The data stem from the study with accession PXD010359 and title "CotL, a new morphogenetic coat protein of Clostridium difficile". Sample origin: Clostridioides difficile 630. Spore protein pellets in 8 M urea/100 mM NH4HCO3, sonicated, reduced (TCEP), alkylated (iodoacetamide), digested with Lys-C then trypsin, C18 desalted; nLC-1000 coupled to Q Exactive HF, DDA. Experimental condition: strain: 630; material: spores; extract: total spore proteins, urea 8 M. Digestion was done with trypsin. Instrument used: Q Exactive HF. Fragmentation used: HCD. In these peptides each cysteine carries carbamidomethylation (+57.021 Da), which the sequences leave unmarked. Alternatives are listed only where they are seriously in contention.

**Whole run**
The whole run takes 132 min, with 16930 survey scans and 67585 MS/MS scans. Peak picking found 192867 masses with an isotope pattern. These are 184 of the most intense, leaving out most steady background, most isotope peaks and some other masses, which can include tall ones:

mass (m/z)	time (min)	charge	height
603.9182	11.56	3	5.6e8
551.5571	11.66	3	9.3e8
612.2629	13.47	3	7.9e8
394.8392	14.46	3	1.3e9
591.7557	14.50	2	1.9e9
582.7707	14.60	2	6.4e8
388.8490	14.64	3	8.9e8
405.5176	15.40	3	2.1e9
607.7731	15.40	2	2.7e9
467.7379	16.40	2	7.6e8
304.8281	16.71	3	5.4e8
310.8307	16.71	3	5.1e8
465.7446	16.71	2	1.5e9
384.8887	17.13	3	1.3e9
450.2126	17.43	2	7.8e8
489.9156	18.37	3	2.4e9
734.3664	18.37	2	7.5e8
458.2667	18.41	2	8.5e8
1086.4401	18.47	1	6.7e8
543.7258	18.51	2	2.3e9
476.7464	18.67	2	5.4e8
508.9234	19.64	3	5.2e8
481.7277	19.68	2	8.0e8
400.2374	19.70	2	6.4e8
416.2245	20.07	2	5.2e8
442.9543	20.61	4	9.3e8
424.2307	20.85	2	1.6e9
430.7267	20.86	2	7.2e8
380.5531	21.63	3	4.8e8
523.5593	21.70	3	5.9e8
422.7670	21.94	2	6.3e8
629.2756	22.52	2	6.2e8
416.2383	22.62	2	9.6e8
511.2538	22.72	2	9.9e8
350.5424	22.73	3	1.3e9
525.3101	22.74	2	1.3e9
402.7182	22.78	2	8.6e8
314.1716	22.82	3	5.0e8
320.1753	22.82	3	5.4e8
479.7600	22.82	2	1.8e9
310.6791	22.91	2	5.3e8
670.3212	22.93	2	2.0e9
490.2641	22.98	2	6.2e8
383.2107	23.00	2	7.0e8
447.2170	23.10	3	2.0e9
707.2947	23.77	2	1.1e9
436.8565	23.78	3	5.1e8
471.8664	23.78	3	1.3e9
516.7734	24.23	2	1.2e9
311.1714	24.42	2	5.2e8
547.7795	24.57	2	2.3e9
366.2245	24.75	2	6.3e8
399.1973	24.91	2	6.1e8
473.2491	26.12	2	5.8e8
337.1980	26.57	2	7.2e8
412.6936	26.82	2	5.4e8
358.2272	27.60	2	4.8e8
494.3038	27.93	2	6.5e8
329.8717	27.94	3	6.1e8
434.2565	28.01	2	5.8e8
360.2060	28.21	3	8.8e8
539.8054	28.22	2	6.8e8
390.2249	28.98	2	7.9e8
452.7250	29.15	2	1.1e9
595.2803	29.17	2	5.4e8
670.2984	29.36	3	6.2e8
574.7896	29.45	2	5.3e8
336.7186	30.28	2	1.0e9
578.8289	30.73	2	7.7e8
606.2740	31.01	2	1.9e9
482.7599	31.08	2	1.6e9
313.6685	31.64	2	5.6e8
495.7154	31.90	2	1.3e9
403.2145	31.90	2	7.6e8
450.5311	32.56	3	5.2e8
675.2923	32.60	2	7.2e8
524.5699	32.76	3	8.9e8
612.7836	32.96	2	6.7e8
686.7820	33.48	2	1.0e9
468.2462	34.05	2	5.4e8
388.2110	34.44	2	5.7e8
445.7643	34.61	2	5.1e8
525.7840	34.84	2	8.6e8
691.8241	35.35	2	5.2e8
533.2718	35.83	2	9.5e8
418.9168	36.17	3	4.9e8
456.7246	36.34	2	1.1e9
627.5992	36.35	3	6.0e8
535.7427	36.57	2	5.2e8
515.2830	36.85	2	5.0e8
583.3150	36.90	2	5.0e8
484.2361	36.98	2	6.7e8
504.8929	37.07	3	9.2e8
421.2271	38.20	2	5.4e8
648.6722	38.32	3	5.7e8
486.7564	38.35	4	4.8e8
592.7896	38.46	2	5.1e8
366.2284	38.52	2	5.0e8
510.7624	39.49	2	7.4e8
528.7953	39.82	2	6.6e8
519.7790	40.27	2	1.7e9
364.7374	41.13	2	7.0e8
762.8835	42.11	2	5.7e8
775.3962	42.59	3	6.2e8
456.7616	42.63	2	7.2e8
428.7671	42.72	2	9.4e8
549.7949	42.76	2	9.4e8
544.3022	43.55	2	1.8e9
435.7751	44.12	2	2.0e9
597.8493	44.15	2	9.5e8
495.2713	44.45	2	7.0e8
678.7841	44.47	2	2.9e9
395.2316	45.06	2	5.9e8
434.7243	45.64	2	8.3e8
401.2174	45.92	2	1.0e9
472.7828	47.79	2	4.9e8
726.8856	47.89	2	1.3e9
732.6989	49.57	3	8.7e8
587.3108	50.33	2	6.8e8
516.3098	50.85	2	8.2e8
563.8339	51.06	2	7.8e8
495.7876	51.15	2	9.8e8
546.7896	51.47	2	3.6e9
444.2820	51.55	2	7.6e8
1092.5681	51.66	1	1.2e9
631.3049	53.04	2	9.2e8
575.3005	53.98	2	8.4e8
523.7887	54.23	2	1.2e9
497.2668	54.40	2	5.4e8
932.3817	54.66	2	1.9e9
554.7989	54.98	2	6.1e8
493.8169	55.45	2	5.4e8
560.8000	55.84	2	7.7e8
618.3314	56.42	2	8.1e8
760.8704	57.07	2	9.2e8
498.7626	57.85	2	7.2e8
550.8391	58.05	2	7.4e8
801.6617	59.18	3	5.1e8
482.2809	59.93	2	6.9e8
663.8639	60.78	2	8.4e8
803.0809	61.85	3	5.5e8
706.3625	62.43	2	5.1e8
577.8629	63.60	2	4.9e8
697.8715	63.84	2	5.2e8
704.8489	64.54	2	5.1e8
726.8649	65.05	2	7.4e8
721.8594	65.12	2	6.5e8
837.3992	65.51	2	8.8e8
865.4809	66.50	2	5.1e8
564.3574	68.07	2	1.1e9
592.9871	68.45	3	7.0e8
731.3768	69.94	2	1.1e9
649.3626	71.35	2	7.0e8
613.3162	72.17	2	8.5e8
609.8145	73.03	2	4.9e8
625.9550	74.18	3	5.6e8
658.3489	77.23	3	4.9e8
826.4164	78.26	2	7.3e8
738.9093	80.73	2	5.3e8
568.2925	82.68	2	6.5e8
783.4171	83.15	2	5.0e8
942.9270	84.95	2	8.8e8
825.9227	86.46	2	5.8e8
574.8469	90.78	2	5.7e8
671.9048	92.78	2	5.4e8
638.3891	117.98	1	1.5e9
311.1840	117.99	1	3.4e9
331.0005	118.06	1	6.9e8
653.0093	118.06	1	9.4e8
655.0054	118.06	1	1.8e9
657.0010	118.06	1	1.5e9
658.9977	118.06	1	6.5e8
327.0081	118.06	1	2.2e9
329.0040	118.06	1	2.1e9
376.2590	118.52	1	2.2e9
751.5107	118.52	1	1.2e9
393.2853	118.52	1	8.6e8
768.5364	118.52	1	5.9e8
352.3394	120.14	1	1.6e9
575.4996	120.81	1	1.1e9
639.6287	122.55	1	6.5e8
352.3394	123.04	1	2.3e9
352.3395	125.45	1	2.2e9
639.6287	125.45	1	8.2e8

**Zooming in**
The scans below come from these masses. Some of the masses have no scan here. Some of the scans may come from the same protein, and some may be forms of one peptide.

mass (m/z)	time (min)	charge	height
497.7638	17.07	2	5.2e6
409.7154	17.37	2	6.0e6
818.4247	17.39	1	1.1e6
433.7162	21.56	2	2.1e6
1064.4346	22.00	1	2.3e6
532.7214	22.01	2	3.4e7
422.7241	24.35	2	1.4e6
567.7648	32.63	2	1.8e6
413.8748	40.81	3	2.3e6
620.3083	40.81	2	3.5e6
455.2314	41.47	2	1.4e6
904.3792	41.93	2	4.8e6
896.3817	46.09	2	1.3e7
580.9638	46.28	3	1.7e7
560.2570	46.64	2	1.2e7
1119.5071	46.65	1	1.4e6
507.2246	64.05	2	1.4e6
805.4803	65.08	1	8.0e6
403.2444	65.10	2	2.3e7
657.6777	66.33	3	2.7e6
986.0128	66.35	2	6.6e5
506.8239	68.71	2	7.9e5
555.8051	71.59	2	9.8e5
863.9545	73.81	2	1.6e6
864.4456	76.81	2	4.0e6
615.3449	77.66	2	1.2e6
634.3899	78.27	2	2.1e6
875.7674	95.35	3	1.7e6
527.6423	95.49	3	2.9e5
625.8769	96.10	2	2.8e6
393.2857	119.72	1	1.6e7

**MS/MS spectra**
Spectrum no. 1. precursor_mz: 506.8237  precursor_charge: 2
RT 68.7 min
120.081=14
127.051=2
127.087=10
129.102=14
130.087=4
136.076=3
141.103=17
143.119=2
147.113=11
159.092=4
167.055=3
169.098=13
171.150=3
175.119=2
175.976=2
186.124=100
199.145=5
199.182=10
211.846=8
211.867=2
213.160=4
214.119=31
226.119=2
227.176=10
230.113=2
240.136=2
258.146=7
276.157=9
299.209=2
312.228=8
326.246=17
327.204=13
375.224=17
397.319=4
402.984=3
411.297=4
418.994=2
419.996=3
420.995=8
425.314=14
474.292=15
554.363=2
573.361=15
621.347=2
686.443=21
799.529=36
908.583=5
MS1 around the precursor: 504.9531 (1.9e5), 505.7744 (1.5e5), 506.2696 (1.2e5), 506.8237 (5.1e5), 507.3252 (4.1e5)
Peak identities: y1 +K (147.11), y2 +E (276.16), y3 +V (375.22), y4 +V (474.29), y5 +V (573.36), y6 +L (686.44), y7 +L (799.53), b2 +NV (214.12), b3 +L (327.20), y1-H2O (129.10), y1-NH3 (130.09), y2-H2O (258.15), a2 (186.12), a3 (299.21), int. VV-CO (171.15), int. VV (199.15), int. LL-CO (199.18), int. VL (213.16), int. LL (227.18), int. LVV (312.23), int. VLL (326.25), int. LVVV (411.30), int. VLLV (425.31)
Peptide candidates: {"NVLLVVVEK": "99%"}

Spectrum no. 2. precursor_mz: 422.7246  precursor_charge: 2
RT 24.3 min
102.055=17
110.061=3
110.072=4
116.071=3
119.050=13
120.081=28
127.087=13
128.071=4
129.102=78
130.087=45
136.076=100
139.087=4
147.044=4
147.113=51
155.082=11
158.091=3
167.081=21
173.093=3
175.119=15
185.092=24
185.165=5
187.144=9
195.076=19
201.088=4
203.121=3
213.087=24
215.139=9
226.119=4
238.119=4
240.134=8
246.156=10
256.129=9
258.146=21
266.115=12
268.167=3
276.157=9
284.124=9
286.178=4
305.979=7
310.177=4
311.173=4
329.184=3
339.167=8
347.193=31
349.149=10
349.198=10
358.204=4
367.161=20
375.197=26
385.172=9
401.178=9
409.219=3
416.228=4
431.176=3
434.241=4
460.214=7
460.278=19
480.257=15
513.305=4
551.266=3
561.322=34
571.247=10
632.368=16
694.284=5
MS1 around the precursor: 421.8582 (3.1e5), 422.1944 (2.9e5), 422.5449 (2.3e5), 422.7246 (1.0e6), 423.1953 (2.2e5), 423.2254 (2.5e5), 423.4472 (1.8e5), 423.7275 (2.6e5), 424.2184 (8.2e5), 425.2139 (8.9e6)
Peak identities: y1 +K (147.11), y2 +E (276.16), y3 +A (347.19), y4 +L (460.28), y5 +T (561.32), y6 +A (632.37), b2 +[+26.0157]-EG (213.09), b3 +A (284.12), b4 +T (385.17), y1-H2O (129.10), y1-NH3 (130.09), y2-H2O (258.15), y3-H2O (329.18), b2-H2O (195.08), b3-H2O (266.12), b4-H2O (367.16), a1 (128.07), a2 (185.09), a3 (256.13), int. AT-H2O (155.08), int. AT (173.09), int. TL-CO (187.14), int. AE (201.09), int. TL (215.14), int. ATL-H2O (268.17), int. ATL (286.18), imm. E (102.06)
Peptide candidates: {"[+26.0157]-EGATLAEK": "80%"}

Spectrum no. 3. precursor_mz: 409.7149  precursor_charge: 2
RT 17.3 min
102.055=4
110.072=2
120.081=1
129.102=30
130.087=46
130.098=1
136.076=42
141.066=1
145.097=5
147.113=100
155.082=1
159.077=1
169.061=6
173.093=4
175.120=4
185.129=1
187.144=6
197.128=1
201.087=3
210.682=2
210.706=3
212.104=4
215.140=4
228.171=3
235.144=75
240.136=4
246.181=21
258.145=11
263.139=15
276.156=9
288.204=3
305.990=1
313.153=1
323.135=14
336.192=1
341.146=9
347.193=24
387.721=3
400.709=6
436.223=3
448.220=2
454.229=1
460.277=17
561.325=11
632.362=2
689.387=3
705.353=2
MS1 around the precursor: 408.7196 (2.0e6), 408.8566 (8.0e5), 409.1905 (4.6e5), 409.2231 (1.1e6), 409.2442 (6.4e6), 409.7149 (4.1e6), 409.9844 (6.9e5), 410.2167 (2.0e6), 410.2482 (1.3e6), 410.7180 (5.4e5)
Peak identities: y1 +K (147.11), y2 +E (276.16), y3 +A (347.19), y4 +L (460.28), y5 +T (561.33), y6 +A (632.36), y7 +G (689.39), y1-H2O (129.10), y1-NH3 (130.09), y2-H2O (258.15), y7-H2O++ (336.19), b2-H2O (169.06), b4-H2O (341.15), b5-H2O (454.23), a1 (102.06), a2 (159.08), precursor-H2O++ (400.71), int. AT-CO (145.10), int. AT-H2O (155.08), int. AT (173.09), int. LA (185.13), int. TL-CO (187.14), int. TL-H2O (197.13), int. AE (201.09), int. TL (215.14)
Peptide candidates: {"EGATLAEK": "99%"}

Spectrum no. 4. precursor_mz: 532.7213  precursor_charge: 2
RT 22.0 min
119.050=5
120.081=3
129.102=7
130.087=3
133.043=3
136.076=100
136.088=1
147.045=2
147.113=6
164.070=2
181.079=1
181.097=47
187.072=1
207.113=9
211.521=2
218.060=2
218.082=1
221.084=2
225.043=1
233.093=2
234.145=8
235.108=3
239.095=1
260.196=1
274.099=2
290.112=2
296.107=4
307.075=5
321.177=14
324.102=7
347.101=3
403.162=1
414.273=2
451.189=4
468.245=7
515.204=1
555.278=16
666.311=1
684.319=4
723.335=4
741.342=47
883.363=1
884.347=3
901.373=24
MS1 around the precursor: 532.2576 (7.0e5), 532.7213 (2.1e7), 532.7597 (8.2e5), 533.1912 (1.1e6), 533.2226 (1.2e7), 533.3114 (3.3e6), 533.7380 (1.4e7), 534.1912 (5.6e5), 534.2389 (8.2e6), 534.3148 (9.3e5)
Peak identities: y1 +K (147.11), y2 +S (234.15), y3 +S (321.18), y4 +F (468.25), y5 +S (555.28), y6 +E (684.32), y7 +G (741.34), y8 +C (901.37), y8++ (451.19), b2 +YC (324.10), y1-H2O (129.10), y1-NH3 (130.09), y6-H2O (666.31), y7-H2O (723.34), y8-H2O (883.36), y8-NH3 (884.35), a2 (296.11), int. GE (187.07), int. SF-CO (207.11), int. CG (218.06), int. SF (235.11), int. CGE (347.10), imm. F (120.08), imm. C(cam) (133.04), imm. Y (136.08)
Peptide candidates: {"YCGESFSSK": "99%"}

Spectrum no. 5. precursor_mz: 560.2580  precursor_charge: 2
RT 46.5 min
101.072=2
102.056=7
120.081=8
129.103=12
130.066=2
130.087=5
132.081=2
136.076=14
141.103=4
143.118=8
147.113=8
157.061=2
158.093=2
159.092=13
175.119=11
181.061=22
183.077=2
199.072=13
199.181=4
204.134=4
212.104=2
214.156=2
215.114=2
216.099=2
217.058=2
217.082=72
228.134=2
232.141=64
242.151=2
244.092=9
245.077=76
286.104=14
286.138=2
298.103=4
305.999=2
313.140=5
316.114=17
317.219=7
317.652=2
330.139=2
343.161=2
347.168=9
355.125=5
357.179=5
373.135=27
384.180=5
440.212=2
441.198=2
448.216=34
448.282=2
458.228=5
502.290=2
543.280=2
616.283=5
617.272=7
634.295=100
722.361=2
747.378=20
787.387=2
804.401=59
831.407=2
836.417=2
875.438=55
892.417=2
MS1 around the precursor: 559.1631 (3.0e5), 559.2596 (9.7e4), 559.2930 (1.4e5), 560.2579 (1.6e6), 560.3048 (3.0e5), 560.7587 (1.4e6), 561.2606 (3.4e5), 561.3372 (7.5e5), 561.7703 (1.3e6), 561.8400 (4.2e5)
Peak identities: y1 +R (175.12), y2 +G (232.14), y3 +D (347.17), y4 +T (448.22), y5 +W (634.30), y5++ (317.65), y6 +L (747.38), y7 +G (804.40), y8 +A (875.44), b2 +DE (245.08), b3 +A (316.11), b4 +G (373.14), y1-NH3 (158.09), y2-NH3 (215.11), y3-NH3 (330.14), y5-H2O (616.28), y5-NH3 (617.27), b3-H2O (298.10), b4-H2O (355.13), a2 (217.08), int. AGL (242.15), imm. E (102.06), imm. W (159.09)
Peptide candidates: {"DEAGLWTDGR": "99%"}

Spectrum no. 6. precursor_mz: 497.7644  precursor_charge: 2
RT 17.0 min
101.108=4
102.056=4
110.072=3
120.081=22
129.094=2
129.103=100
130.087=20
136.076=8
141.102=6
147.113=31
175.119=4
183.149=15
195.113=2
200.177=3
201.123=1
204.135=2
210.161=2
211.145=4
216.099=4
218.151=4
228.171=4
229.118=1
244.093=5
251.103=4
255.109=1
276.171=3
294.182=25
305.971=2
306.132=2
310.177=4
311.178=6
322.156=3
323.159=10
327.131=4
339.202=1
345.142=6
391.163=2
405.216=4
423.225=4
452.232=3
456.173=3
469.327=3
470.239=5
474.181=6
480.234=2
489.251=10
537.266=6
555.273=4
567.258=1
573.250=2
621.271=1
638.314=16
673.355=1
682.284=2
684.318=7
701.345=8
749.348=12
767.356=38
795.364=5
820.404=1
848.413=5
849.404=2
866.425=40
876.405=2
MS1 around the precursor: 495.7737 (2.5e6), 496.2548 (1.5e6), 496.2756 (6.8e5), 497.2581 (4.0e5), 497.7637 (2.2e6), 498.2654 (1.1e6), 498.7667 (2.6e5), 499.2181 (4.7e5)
Peak identities: y1 +K (147.11), y2 +F (294.18), y3 +E (423.23), y4 +N (537.27), y5 +T (638.31), y6 +E (767.36), y7 +V (866.43), b2 +KV (228.17), b6 (701.35), b7 +F (848.41), y1-H2O (129.10), y1-NH3 (130.09), y2-H2O (276.17), y3-H2O (405.22), y6-H2O (749.35), y7-NH3 (849.40), b2-H2O (210.16), b2-NH3 (211.15), b3-H2O (339.20), b5-NH3 (555.27), b6-NH3 (684.32), a1 (101.11), a2 (200.18), a6 (673.36), precursor-NH3++ (489.25), int. VE-CO (201.12), int. TN (216.10), int. VE (229.12), int. NE (244.09), int. ETN-H2O (327.13), int. ETN (345.14), int. NEF (391.16), int. ETNE (474.18), imm. E (102.06), imm. F (120.08)
Peptide candidates: {"KVETNEFK": "99%"}

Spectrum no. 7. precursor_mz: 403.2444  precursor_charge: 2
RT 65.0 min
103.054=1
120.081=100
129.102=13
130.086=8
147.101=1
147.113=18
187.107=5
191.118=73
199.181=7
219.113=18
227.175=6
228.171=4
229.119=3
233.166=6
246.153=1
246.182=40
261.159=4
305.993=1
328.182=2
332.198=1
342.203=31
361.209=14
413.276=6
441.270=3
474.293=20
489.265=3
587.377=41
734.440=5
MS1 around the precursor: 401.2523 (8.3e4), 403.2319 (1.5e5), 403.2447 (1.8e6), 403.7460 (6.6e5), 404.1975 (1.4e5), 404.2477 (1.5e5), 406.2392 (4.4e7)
Peak identities: y1 +K (147.11), y2 +V (246.18), y3 +D (361.21), y4 +L (474.29), y5 +L (587.38), y6 +F (734.44), b2 +AF (219.11), b3 +L (332.20), y1-H2O (129.10), y1-NH3 (130.09), y2-H2O (228.17), a2 (191.12), int. LL-CO (199.18), int. LL (227.18), int. LD (229.12), int. FL-CO (233.17), int. FL (261.16), int. LLD (342.20), int. LLDV (441.27), imm. F (120.08)
Peptide candidates: {"AFLLDVK": "99%"}

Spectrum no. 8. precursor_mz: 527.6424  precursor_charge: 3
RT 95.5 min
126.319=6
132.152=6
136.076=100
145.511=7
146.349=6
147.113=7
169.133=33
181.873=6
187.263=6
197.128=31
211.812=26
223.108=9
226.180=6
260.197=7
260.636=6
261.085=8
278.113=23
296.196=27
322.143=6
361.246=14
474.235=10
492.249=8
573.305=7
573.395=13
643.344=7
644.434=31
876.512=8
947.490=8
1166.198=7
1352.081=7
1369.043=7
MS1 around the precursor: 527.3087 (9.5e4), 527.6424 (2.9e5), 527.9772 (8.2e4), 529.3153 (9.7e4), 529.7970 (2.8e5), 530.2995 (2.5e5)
Peak identities: y1 +K (147.11), y2 +L (260.20), y3 +T (361.25), y5 +VI (573.40), y6 +A (644.43), b2 +YN (278.11), b4 +PV (474.24), b5 +V (573.31), y8-H2O (876.51), b2-NH3 (261.09), int. PV-CO (169.13), int. PV (197.13), int. PVV (296.20), imm. Y (136.08)
Peptide candidates: {"YNPVVLSYAVITLK as its M+1 isotope": "99%"}

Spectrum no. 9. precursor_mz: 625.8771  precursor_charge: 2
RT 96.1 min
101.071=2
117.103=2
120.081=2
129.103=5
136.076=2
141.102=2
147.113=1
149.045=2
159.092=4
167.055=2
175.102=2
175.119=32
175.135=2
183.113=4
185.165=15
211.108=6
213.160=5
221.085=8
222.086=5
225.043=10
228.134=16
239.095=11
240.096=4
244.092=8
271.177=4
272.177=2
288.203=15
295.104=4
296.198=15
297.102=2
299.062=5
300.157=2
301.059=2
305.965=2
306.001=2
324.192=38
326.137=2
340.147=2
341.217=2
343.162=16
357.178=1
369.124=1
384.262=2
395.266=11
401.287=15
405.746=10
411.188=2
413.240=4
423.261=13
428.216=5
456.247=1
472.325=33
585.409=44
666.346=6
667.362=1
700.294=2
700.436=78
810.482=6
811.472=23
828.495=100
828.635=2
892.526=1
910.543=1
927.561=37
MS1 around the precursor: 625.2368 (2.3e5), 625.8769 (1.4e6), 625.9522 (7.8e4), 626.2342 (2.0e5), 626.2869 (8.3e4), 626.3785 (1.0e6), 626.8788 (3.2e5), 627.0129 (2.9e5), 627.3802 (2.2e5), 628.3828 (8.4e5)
Peak identities: y1 +R (175.12), y2 +I (288.20), y3 +L (401.29), y4 +A (472.33), y5 +I (585.41), y6 +D (700.44), y7 +Q (828.50), y8 +V (927.56), b2 +[-17.0265]-QV (211.11), b3 +I (324.19), b4 +V (423.26), b6 +QD (666.35), y2-NH3 (271.18), y3-NH3 (384.26), y7-H2O (810.48), y7-NH3 (811.47), y7-H2O++ (405.75), y8-NH3 (910.54), a2 (183.11), a3 (296.20), a4 (395.27), int. VI-CO (185.17), int. VI (213.16), int. VQ (228.13), int. QD (244.09), int. DIA (300.16), int. IVQ (341.22), int. VQD (343.16), int. QDI (357.18), int. DIAL (413.24), int. QDIA (428.22), int. IVQD (456.25), imm. Q (101.07)
Peptide candidates: {"[-17.0265]-QVIVQDIALIR": "50%", "[-17.0265]-QVIVQDIAIIR": "50%"}

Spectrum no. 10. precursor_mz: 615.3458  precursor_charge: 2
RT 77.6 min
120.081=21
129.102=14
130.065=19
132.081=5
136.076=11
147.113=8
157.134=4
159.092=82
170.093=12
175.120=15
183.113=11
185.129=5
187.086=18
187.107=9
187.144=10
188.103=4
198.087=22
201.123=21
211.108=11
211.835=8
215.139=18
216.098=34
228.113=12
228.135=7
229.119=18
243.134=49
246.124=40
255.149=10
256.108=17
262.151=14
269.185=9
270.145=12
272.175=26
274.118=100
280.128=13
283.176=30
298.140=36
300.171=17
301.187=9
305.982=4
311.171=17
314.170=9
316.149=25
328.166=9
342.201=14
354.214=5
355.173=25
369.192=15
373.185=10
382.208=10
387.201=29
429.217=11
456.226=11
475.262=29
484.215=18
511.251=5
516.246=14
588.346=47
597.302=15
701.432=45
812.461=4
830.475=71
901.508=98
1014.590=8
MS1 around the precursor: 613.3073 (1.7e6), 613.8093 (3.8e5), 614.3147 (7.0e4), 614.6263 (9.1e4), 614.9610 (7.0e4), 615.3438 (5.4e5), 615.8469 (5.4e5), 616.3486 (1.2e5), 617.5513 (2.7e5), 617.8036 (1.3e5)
Peak identities: y1 +R (175.12), y2 +S (262.15), y4 +NV (475.26), y5 +L (588.35), y6 +L (701.43), y7 +E (830.48), y8 +A (901.51), y9 +L (1014.59), b3 +GGT (216.10), y7-H2O (812.46), b3-H2O (198.09), b4-H2O (311.17), b5-H2O (382.21), b6-H2O (511.25), a3 (188.10), int. LAE (314.17)
Peptide candidates: {"GGTLAELLNVSR": "99%"}

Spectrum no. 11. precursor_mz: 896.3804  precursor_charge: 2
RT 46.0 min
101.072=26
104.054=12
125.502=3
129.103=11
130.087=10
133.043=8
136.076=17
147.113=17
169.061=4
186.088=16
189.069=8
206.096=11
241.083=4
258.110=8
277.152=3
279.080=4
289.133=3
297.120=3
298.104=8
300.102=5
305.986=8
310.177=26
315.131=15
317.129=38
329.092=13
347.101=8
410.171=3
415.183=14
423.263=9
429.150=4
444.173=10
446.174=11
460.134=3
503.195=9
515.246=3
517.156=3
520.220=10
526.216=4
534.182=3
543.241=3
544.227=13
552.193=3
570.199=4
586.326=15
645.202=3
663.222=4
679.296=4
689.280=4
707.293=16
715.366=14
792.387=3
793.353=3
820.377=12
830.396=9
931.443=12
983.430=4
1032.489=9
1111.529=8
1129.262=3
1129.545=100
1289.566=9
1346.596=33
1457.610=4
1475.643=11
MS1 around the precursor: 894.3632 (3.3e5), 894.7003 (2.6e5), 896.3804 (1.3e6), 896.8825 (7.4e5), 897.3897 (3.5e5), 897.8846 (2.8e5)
Peak identities: y1 +K (147.11), y2 +Y (310.18), y3 +L (423.26), y4 +Y (586.33), y5 +E (715.37), y6 +D (830.40), y7 +T (931.44), y8 +T (1032.49), y9 +P (1129.55), y10 +C (1289.57), y11 +G (1346.60), y12 +E (1475.64), b2 +MG (189.07), b3 +Q (317.13), b4 +E (446.17), b5 +G (503.20), b6 +C (663.22), y1-H2O (129.10), y1-NH3 (130.09), y9-H2O (1111.53), y13-H2O++ (793.35), b3-NH3 (300.10), b4-NH3 (429.15), a3 (289.13), int. GQ (186.09), int. QE (258.11), int. GQE-H2O (297.12), int. GQE (315.13), int. EGC-H2O (329.09), int. EGC (347.10), int. PTTD (415.18), int. PTTDE (544.23), int. PTTDEY (707.29), imm. Q (101.07), imm. M (104.05), imm. C(cam) (133.04), imm. Y (136.08)
Peptide candidates: {"MGQEGCPTTDEYLYK": "99%"}

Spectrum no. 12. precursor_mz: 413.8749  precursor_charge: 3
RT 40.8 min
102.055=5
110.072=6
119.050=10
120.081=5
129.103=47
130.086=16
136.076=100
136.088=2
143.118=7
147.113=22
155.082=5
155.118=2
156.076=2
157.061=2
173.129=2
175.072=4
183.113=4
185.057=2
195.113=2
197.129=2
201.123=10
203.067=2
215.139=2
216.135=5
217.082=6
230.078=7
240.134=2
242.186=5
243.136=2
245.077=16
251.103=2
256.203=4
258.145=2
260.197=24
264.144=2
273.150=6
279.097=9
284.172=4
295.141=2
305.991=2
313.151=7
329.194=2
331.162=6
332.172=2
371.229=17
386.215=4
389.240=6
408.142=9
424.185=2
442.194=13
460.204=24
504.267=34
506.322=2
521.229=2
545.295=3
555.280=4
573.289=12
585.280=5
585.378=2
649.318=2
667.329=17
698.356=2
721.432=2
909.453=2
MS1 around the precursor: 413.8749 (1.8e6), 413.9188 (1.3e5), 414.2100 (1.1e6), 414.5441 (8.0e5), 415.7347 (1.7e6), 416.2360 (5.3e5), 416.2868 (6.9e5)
Peak identities: y1 +K (147.11), y2 +L (260.20), y3 +E (389.24), y4 +D (504.27), y5 +Y (667.33), y7 +EI (909.45), b2 +DS (203.07), b3 +K (331.16), b4 +E (460.20), b5 +I (573.29), y1-H2O (129.10), y1-NH3 (130.09), y2-H2O (242.19), y3-H2O (371.23), y5-H2O (649.32), b2-H2O (185.06), b3-H2O (313.15), b4-H2O (442.19), b5-H2O (555.28), a2 (175.07), a5 (545.30), int. EI-CO (215.14), int. SK (216.14), int. DE-CO (217.08), int. KE-H2O (240.13), int. EI (243.14), int. DE (245.08), int. YD-CO (251.10), int. KE (258.15), int. YD (279.10), int. YDE (408.14), int. EIYD (521.23), imm. E (102.06), imm. Y (136.08)
Peptide candidates: {"DSKEIYDELK": "99%"}

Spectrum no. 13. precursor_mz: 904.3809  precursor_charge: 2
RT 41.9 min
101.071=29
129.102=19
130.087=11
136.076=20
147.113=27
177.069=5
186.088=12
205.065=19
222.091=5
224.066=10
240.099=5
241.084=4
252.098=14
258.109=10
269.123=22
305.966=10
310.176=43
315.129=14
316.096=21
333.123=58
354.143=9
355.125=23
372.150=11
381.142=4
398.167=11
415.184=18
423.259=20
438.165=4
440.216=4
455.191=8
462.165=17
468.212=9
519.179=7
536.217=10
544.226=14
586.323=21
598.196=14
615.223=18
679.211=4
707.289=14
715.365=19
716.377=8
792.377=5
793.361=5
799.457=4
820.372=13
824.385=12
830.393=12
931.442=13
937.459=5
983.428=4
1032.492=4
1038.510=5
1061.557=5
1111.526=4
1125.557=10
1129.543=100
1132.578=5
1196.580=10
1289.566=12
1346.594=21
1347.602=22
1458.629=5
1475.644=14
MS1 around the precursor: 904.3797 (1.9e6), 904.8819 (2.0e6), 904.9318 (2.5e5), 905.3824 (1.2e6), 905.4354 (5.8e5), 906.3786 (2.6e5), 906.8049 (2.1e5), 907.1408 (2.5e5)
Relative to scan 11, the neutral mass is about 16.00 Da heavier. Recurring here: that scan's y5, y6, y7, y8, y9, y10, y11 and y12. Shifted by that mass: that scan's b2 to 205.07, b3 to 333.12, b4 to 462.17, b6 to 679.21.
Peak identities: y1 +K (147.11), y2 +Y (310.18), y3 +L (423.26), y4 +Y (586.32), y5 +E (715.37), y6 +D (830.39), y7 +T (931.44), y8 +T (1032.49), y9 +P (1129.54), y10 +C (1289.57), y11 +G (1346.59), y12 +E (1475.64), b2 +M[+15.9949]G (205.07), b3 +Q (333.12), b4 +E (462.17), b6 +GC (679.21), y1-H2O (129.10), y1-NH3 (130.09), y9-H2O (1111.53), b3-CH4SO (269.12), b3-NH3 (316.10), b4-CH4SO (398.17), b5-CH4SO (455.19), b6-CH4SO (615.22), a2 (177.07), int. GQ (186.09), int. QE-H2O (240.10), int. QE (258.11), int. GQE (315.13), int. GQEG (372.15), int. PTTD (415.18), int. YLY (440.22), int. PTTDE (544.23), int. PTTDEY (707.29), imm. Q (101.07), imm. Y (136.08), y11 isotope (1347.60)
Peptide candidates: {"M[+15.9949]GQEGCPTTDEYLYK": "99%"}

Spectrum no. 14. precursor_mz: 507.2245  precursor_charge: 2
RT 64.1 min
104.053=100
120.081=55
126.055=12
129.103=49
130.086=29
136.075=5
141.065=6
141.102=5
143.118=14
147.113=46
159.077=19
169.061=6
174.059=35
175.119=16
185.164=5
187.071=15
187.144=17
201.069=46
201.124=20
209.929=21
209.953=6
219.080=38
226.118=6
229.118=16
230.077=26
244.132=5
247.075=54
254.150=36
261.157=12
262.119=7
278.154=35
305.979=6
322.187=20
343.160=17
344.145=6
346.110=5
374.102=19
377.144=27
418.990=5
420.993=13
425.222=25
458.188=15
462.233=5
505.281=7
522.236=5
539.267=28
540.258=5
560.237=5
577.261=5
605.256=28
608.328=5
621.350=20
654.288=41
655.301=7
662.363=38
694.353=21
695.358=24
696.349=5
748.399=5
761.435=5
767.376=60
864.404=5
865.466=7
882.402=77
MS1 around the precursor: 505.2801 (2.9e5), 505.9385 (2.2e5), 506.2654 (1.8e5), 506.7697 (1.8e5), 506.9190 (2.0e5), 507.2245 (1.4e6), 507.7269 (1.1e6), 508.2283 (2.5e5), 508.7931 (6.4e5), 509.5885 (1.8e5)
Peak identities: y1 +K (147.11), y2 +M (278.15), y3 +F (425.22), y4 +N (539.27), y5 +D (654.29), y6 +I (767.38), y7 +D (882.40), b2 +MD (247.08), y1-H2O (129.10), y1-NH3 (130.09), y4-NH3 (522.24), a2 (219.08), int. DI-CO (201.12), int. DI (229.12), int. DN (230.08), int. NF (262.12), int. IDN (343.16), int. DID (344.15), int. DNF (377.14), int. DIDN (458.19), imm. M (104.05), imm. F (120.08)
Peptide candidates: {"MDIDNFMK": "99%"}

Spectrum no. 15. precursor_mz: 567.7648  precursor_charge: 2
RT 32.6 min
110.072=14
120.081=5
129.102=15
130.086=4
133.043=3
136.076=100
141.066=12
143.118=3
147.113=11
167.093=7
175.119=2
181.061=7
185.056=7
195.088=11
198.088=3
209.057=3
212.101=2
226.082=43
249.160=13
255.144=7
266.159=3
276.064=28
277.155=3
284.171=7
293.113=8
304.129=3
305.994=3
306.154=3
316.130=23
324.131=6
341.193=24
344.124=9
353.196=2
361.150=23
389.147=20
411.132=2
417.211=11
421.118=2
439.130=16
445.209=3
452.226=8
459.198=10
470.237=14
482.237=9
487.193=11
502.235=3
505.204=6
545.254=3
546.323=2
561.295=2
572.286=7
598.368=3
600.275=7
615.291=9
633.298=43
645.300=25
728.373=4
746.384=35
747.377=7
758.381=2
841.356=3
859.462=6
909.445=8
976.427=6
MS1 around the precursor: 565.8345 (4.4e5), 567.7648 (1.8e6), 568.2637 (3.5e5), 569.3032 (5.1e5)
Peak identities: no ion series assigned
Peptide candidates: no confident match

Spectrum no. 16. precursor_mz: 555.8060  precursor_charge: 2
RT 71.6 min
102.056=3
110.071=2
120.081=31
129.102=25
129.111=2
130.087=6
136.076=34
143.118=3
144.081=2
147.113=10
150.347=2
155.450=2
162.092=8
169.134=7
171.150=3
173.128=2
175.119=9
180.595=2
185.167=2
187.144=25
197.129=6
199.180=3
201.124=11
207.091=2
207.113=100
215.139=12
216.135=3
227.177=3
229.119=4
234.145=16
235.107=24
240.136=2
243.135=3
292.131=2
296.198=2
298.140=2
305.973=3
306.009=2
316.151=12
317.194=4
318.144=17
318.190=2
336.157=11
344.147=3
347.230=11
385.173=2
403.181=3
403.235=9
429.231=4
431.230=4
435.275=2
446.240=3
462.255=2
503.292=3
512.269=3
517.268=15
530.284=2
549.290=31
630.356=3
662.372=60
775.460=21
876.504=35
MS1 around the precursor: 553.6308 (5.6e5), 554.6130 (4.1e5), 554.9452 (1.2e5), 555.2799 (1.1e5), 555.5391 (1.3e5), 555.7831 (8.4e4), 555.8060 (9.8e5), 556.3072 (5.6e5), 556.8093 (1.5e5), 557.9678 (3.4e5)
Peak identities: y1 +K (147.11), y2 +S (234.15), y3 +L (347.23), y4 +D (462.26), y5 +S (549.29), y6 +I (662.37), y7 +I (775.46), y8 +T (876.50), b2 +SF (235.11), b3 +T (336.16), y1-H2O (129.10), y1-NH3 (130.09), y2-H2O (216.14), y9-H2O++ (503.29), b3-H2O (318.14), b4-H2O (431.23), a2 (207.11), int. IS-CO (173.13), int. TI-CO (187.14), int. TI-H2O (197.13), int. II-CO (199.18), int. IS (201.12), int. TI (215.14), int. II (227.18), int. DL (229.12), int. ISD-H2O (298.14), int. ISD (316.15), int. SDLS (403.18), imm. F (120.08)
Peptide candidates: {"SFTIISDLSK": "99%"}

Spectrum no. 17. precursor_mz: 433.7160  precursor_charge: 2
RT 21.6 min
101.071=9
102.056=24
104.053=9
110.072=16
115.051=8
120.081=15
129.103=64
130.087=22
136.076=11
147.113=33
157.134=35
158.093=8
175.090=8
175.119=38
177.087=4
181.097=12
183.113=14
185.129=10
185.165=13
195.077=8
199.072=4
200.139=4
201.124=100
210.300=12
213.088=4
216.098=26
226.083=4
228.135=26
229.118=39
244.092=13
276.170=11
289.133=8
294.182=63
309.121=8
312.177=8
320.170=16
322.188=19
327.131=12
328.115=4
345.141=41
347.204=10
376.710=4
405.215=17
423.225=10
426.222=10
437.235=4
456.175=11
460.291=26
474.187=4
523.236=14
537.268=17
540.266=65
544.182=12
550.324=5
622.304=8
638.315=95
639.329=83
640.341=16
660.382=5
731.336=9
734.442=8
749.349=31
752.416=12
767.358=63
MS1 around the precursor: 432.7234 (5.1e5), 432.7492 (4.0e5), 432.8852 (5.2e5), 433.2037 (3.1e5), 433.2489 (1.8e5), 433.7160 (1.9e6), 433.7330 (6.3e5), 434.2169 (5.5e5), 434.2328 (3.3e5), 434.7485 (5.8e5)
Relative to scan 6, the neutral mass is about 128.10 Da lighter. Recurring here: scan 6's y1, y2, y3, y4, y5 and y6.
Peak identities: y1 +K (147.11), y2 +F (294.18), y3 +E (423.23), y4 +N (537.27), y5 +T (638.32), y6 +E (767.36), b2 +VE (229.12), y1-H2O (129.10), y1-NH3 (130.09), y2-H2O (276.17), y3-H2O (405.22), y6-H2O (749.35), a2 (201.12), int. ETN-H2O (327.13), int. ETN (345.14), int. ETNE (474.19), imm. E (102.06), imm. F (120.08)
Peptide candidates: {"VETNEFK": "99%"}

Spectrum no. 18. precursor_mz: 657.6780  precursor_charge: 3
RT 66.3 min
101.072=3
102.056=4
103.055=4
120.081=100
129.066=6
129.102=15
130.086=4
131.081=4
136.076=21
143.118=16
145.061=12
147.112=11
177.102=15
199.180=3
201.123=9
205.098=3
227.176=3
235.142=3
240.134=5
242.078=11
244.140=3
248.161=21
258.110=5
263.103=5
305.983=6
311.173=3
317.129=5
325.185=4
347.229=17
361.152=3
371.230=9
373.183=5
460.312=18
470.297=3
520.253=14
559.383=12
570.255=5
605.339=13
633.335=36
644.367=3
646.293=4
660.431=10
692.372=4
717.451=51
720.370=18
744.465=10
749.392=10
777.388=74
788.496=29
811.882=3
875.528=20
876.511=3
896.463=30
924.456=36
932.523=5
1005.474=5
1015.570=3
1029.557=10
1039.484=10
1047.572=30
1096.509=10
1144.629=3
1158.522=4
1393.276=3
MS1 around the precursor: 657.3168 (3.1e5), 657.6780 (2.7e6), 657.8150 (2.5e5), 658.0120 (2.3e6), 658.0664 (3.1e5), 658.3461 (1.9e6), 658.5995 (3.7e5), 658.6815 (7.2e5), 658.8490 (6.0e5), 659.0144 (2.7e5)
Peak identities: y1 +K (147.11), y2 +T (248.16), y3 +V (347.23), y4 +I (460.31), y5 +V (559.38), y6 +T (660.43), y7 +G (717.45), y8 +A (788.50), y9 +S (875.53), y11 +N[+0.9840]G (1047.57), b2 +SR (244.14), b3 +E (373.18), b4 +F (520.25), b5 +I (633.34), b6 +S (720.37), b7 +G (777.39), b8 +F (924.46), b9 +N[+0.9840] (1039.48), b10 +G (1096.51), y1-H2O (129.10), y1-NH3 (130.09), y11-H2O (1029.56), a5 (605.34), a6 (692.37), a7 (749.39), a8 (896.46), int. AG-CO (101.07), int. AG (129.07), int. SG (145.06), int. GF-CO (177.10), int. IS (201.12), int. GF (205.10), int. FN[+0.9840] (263.10), int. GTVI (371.23), imm. E (102.06), imm. F (120.08)
Peptide candidates: {"SREFISGFN[+0.9840]GSAGTVIVTK": "99%"}

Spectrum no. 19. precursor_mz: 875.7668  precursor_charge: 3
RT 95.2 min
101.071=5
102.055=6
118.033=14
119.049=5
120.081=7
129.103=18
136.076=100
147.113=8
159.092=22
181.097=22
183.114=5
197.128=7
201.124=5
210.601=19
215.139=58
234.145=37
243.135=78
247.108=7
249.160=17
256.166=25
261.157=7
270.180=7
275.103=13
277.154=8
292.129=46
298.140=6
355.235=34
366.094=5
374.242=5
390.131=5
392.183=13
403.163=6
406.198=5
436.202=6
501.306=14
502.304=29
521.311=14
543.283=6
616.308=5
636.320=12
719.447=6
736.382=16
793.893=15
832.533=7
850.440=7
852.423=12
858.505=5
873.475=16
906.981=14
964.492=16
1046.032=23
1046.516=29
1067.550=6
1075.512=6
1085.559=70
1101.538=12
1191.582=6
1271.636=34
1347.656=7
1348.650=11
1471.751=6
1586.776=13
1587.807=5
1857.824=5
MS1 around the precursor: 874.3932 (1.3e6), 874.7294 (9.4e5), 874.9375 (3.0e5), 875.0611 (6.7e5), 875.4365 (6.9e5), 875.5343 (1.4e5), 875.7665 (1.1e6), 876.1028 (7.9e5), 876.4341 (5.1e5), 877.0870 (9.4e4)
Peak identities: y1 +K (147.11), y2 +S (234.15), y4 +SD (436.20), y8 (873.48), y10 +PD (1085.56), y10++ (543.28), y11 +W (1271.64), y11++ (636.32), y13 +SI (1471.75), y13++ (736.38), y14 +D (1586.78), y14++ (793.89), y15++ +I (850.44), y16++ +L (906.98), y17++ +D (964.49), y18++ +Y (1046.03), y20++ +YQ (1191.58), b2 +IE (243.14), b3 +Y (406.20), y1-H2O (129.10), y10-H2O (1067.55), y19-NH3++ (1101.54), a2 (215.14), int. SI-H2O (183.11), int. SI (201.12), int. YQ (292.13), int. YDL (392.18), imm. Q (101.07), imm. E (102.06), imm. Y (136.08), imm. W (159.09)
Peptide candidates: {"IEYQYDLIDSIWPDRPALSDSK as its M+1 isotope": "99%"}

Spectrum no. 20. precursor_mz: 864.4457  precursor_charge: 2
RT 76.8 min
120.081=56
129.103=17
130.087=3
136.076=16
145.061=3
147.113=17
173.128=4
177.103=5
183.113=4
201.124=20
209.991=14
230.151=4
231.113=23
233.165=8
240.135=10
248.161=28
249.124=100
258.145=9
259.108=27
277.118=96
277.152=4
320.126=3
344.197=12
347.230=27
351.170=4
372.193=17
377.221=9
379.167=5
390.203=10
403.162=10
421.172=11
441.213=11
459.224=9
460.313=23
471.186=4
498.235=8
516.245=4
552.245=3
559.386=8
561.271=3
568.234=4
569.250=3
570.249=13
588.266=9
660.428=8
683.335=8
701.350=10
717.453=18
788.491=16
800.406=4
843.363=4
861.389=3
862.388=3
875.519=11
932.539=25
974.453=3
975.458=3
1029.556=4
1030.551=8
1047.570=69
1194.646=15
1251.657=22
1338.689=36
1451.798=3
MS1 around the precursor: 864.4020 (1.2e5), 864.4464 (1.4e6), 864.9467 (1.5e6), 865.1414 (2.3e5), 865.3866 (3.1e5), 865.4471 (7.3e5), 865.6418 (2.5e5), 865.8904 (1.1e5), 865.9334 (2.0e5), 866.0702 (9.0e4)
Compared with scan 18, this peptide measures about 243.14 Da lighter. The peaks in common include scan 18's y3, y4, y5, y6, y7, y8, y9 and y11. Moved by the same mass: that scan's b4 to 277.12 (b2 here), b5 to 390.20 (b3 here).
Peak identities: y1 +K (147.11), y2 +T (248.16), y3 +V (347.23), y4 +I (460.31), y5 +V (559.39), y6 +T (660.43), y7 +G (717.45), y8 +A (788.49), y9 +S (875.52), y10 +G (932.54), y11 +N[+0.9840] (1047.57), y12 +F (1194.65), y13 +G (1251.66), y14 +S (1338.69), b2 +EF (277.12), b3 +I (390.20), y1-H2O (129.10), y1-NH3 (130.09), y2-H2O (230.15), y11-H2O (1029.56), y11-NH3 (1030.55), b2-H2O (259.11), b3-H2O (372.19), b4-H2O (459.22), b5-H2O (516.25), a2 (249.12), int. SG (145.06), int. IS-CO (173.13), int. IS-H2O (183.11), int. IS (201.12), int. ISG-H2O (240.14), int. ISG (258.15), int. GFN[+0.9840] (320.13), imm. F (120.08)
Peptide candidates: {"EFISGFN[+0.9840]GSAGTVIVTK": "99%"}

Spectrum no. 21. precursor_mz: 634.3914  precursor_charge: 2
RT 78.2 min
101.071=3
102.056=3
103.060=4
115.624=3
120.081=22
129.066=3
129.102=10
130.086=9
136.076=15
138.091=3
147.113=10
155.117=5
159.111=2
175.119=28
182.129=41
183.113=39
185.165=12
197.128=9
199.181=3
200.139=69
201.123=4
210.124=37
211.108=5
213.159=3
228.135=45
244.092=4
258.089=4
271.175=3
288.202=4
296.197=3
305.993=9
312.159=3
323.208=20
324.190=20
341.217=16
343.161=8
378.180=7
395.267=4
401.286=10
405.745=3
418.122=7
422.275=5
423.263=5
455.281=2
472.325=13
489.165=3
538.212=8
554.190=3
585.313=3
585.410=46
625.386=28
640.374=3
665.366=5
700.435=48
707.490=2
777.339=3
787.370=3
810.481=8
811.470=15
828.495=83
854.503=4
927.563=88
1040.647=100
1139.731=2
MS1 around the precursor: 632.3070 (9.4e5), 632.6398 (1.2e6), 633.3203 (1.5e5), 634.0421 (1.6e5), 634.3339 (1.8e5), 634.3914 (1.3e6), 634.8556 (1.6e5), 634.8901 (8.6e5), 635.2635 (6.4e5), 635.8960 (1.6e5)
Peak identities: y1 +R (175.12), y2 +I (288.20), y3 +L (401.29), y4 +A (472.33), y5 +I (585.41), y6 +D (700.44), y7 +Q (828.50), y8 +V (927.56), y9 +I (1040.65), b2 +QV (228.14), b3 +I (341.22), y2-NH3 (271.18), y7-H2O (810.48), y7-NH3 (811.47), y7-H2O++ (405.75), y8-H2O++ (455.28), b2-H2O (210.12), b2-NH3 (211.11), b3-H2O (323.21), b3-NH3 (324.19), b4-H2O (422.28), b4-NH3 (423.26), b6-H2O (665.37), a1 (101.07), a2 (200.14), precursor-H2O++ (625.39), int. VI-CO (185.17), int. VI (213.16), int. QD (244.09), int. VQD (343.16)
Peptide candidates: {"QVIVQDIALIR": "50%", "QVIVQDIAIIR": "50%"}

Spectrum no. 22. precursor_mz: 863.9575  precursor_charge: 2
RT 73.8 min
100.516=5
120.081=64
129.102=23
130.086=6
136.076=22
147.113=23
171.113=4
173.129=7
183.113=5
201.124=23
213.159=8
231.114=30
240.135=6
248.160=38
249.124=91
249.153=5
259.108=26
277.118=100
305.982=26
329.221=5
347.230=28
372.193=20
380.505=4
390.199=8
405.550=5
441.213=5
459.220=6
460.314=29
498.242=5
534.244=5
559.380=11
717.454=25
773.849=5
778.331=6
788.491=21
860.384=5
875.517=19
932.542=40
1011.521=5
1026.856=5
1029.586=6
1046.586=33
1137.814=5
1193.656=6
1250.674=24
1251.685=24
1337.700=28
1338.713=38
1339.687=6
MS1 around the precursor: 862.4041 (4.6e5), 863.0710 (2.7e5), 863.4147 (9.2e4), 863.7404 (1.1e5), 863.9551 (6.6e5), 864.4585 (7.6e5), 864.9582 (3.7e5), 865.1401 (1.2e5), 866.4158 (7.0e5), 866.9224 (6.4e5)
Against scan 20, this peptide measures about 0.98 Da lighter. Recurring here: scan 20's y2, y3, y4, y5, y7, y8, y9 and y10. Shifted by that mass: that scan's y11 to 1046.59, y12 to 1193.66, y13 to 1250.67, y14 to 1337.70.
Peak identities: y1 +K (147.11), y2 +T (248.16), y3 +V (347.23), y4 +I (460.31), y5 +V (559.38), y7 +GT (717.45), y8 +A (788.49), y9 +S (875.52), y10 +G (932.54), y11 +N (1046.59), y12 +F (1193.66), y13 +G (1250.67), y14 +S (1337.70), b2 +EF (277.12), b3 +I (390.20), y1-H2O (129.10), y1-NH3 (130.09), y3-H2O (329.22), b2-H2O (259.11), b3-H2O (372.19), b4-H2O (459.22), a2 (249.12), int. IS-CO (173.13), int. IS-H2O (183.11), int. IS (201.12), int. VI (213.16), imm. F (120.08), y13 isotope (1251.69), y14 isotope (1338.71)
Peptide candidates: {"EFISGFNGSAGTVIVTK": "99%"}

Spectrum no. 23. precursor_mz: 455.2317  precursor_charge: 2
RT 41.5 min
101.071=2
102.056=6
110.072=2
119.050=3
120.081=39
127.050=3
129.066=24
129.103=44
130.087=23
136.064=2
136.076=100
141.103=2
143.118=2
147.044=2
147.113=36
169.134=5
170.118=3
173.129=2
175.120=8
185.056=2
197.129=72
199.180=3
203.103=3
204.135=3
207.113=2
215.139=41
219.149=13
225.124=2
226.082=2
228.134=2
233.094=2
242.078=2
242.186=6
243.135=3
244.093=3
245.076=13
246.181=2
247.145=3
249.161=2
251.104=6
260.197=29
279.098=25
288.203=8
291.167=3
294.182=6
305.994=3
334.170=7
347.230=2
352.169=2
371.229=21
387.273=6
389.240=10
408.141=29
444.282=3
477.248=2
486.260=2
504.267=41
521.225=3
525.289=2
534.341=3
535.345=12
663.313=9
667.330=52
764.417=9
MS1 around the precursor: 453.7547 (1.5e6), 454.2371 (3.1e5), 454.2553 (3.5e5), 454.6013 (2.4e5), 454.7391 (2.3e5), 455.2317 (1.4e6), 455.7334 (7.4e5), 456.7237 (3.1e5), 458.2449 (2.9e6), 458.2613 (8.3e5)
Against scan 12, the neutral mass is about 330.15 Da lighter. The peaks in common include scan 12's y1, y2, y3, y4 and y5. Shifted by that mass: that scan's b5 to 243.14 (b2 here).
Peak identities: y1 +K (147.11), y2 +L (260.20), y3 +E (389.24), y4 +D (504.27), y5 +Y (667.33), y5++ (334.17), b2 +EI (243.14), b4 +YD (521.23), y1-H2O (129.10), y1-NH3 (130.09), y2-H2O (242.19), y3-H2O (371.23), y4-H2O (486.26), b2-H2O (225.12), a1 (102.06), a2 (215.14), int. DE (245.08), int. YD-CO (251.10), int. YD (279.10), int. YDE (408.14), imm. Y (136.08)
Peptide candidates: {"EIYDELK": "98%"}

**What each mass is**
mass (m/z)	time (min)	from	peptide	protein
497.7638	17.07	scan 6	KVETNEFK	Small-molecule-binding protein (Q18C96)
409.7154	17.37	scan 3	EGATLAEK	Peptidase, M24 family (Q185D0)
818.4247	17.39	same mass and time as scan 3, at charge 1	EGATLAEK	Peptidase, M24 family (Q185D0)
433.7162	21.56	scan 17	VETNEFK	Small-molecule-binding protein (Q18C96)
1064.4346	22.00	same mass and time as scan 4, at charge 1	YCGESFSSK	Peptidase, M24 family (Q185D0)
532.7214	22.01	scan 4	YCGESFSSK	Peptidase, M24 family (Q185D0)
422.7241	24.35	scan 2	[+26.0157]-EGATLAEK (uncertain)	Peptidase, M24 family (Q185D0), if the peptide is right
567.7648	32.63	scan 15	no label	-
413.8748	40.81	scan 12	DSKEIYDELK	Small-molecule-binding protein (Q18C96)
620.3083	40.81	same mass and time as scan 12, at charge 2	DSKEIYDELK	Small-molecule-binding protein (Q18C96)
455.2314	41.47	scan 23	EIYDELK	Small-molecule-binding protein (Q18C96)
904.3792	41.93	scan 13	M[+15.9949]GQEGCPTTDEYLYK	Peptidase, M24 family (Q185D0)
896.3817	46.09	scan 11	MGQEGCPTTDEYLYK	Peptidase, M24 family (Q185D0)
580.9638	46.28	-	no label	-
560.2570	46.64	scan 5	DEAGLWTDGR	Peptidase, M24 family (Q185D0)
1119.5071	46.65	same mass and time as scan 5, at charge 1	DEAGLWTDGR	Peptidase, M24 family (Q185D0)
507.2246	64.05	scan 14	MDIDNFMK	Small-molecule-binding protein (Q18C96)
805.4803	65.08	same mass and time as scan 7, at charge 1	AFLLDVK	Peptidase, M24 family (Q185D0)
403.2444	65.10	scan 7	AFLLDVK	Peptidase, M24 family (Q185D0)
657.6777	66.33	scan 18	SREFISGFN[+0.9840]GSAGTVIVTK	Peptidase, M24 family (Q185D0)
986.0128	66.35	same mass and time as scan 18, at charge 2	SREFISGFN[+0.9840]GSAGTVIVTK	Peptidase, M24 family (Q185D0)
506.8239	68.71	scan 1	NVLLVVVEK	Membrane protein (Q187B2)
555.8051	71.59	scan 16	SFTIISDLSK	Membrane protein (Q187B2)
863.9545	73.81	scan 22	EFISGFNGSAGTVIVTK	Peptidase, M24 family (Q185D0)
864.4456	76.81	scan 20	EFISGFN[+0.9840]GSAGTVIVTK	Peptidase, M24 family (Q185D0)
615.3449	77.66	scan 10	GGTLAELLNVSR	Small-molecule-binding protein (Q18C96)
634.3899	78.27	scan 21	QVIVQDIALIR (I or L uncertain)	Small-molecule-binding protein (Q18C96)
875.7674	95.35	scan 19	IEYQYDLIDSIWPDRPALSDSK as its M+1 isotope	Peptidase, M24 family (Q185D0)
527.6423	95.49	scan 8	YNPVVLSYAVITLK as its M+1 isotope	Peptidase, M24 family (Q185D0)
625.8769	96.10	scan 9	[-17.0265]-QVIVQDIALIR (I or L uncertain)	Small-molecule-binding protein (Q18C96)
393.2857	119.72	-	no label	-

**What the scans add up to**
- Scans 1 and 16: 2 peptides of Membrane protein (CD630_18010, Q187B2). These scans cover residues 205-214 and 243-251 of its 287 residues.
- Scans 3, 4, 5, 7, 8, 11, 13, 18, 19, 20 and 22: 9 peptides of Peptidase, M24 family (CD630_22610, Q185D0). These scans cover residues 41-69, 88-102, 121-128, 136-173 and 210-223 of its 597 residues. Scan 2 may belong here too.
- Scans 6, 9, 10, 12, 14, 17, 21 and 23: 7 peptides of Small-molecule-binding protein (CD630_00120, Q18C96). These scans cover residues 29-51, 83-92 and 124-139 of its 175 residues.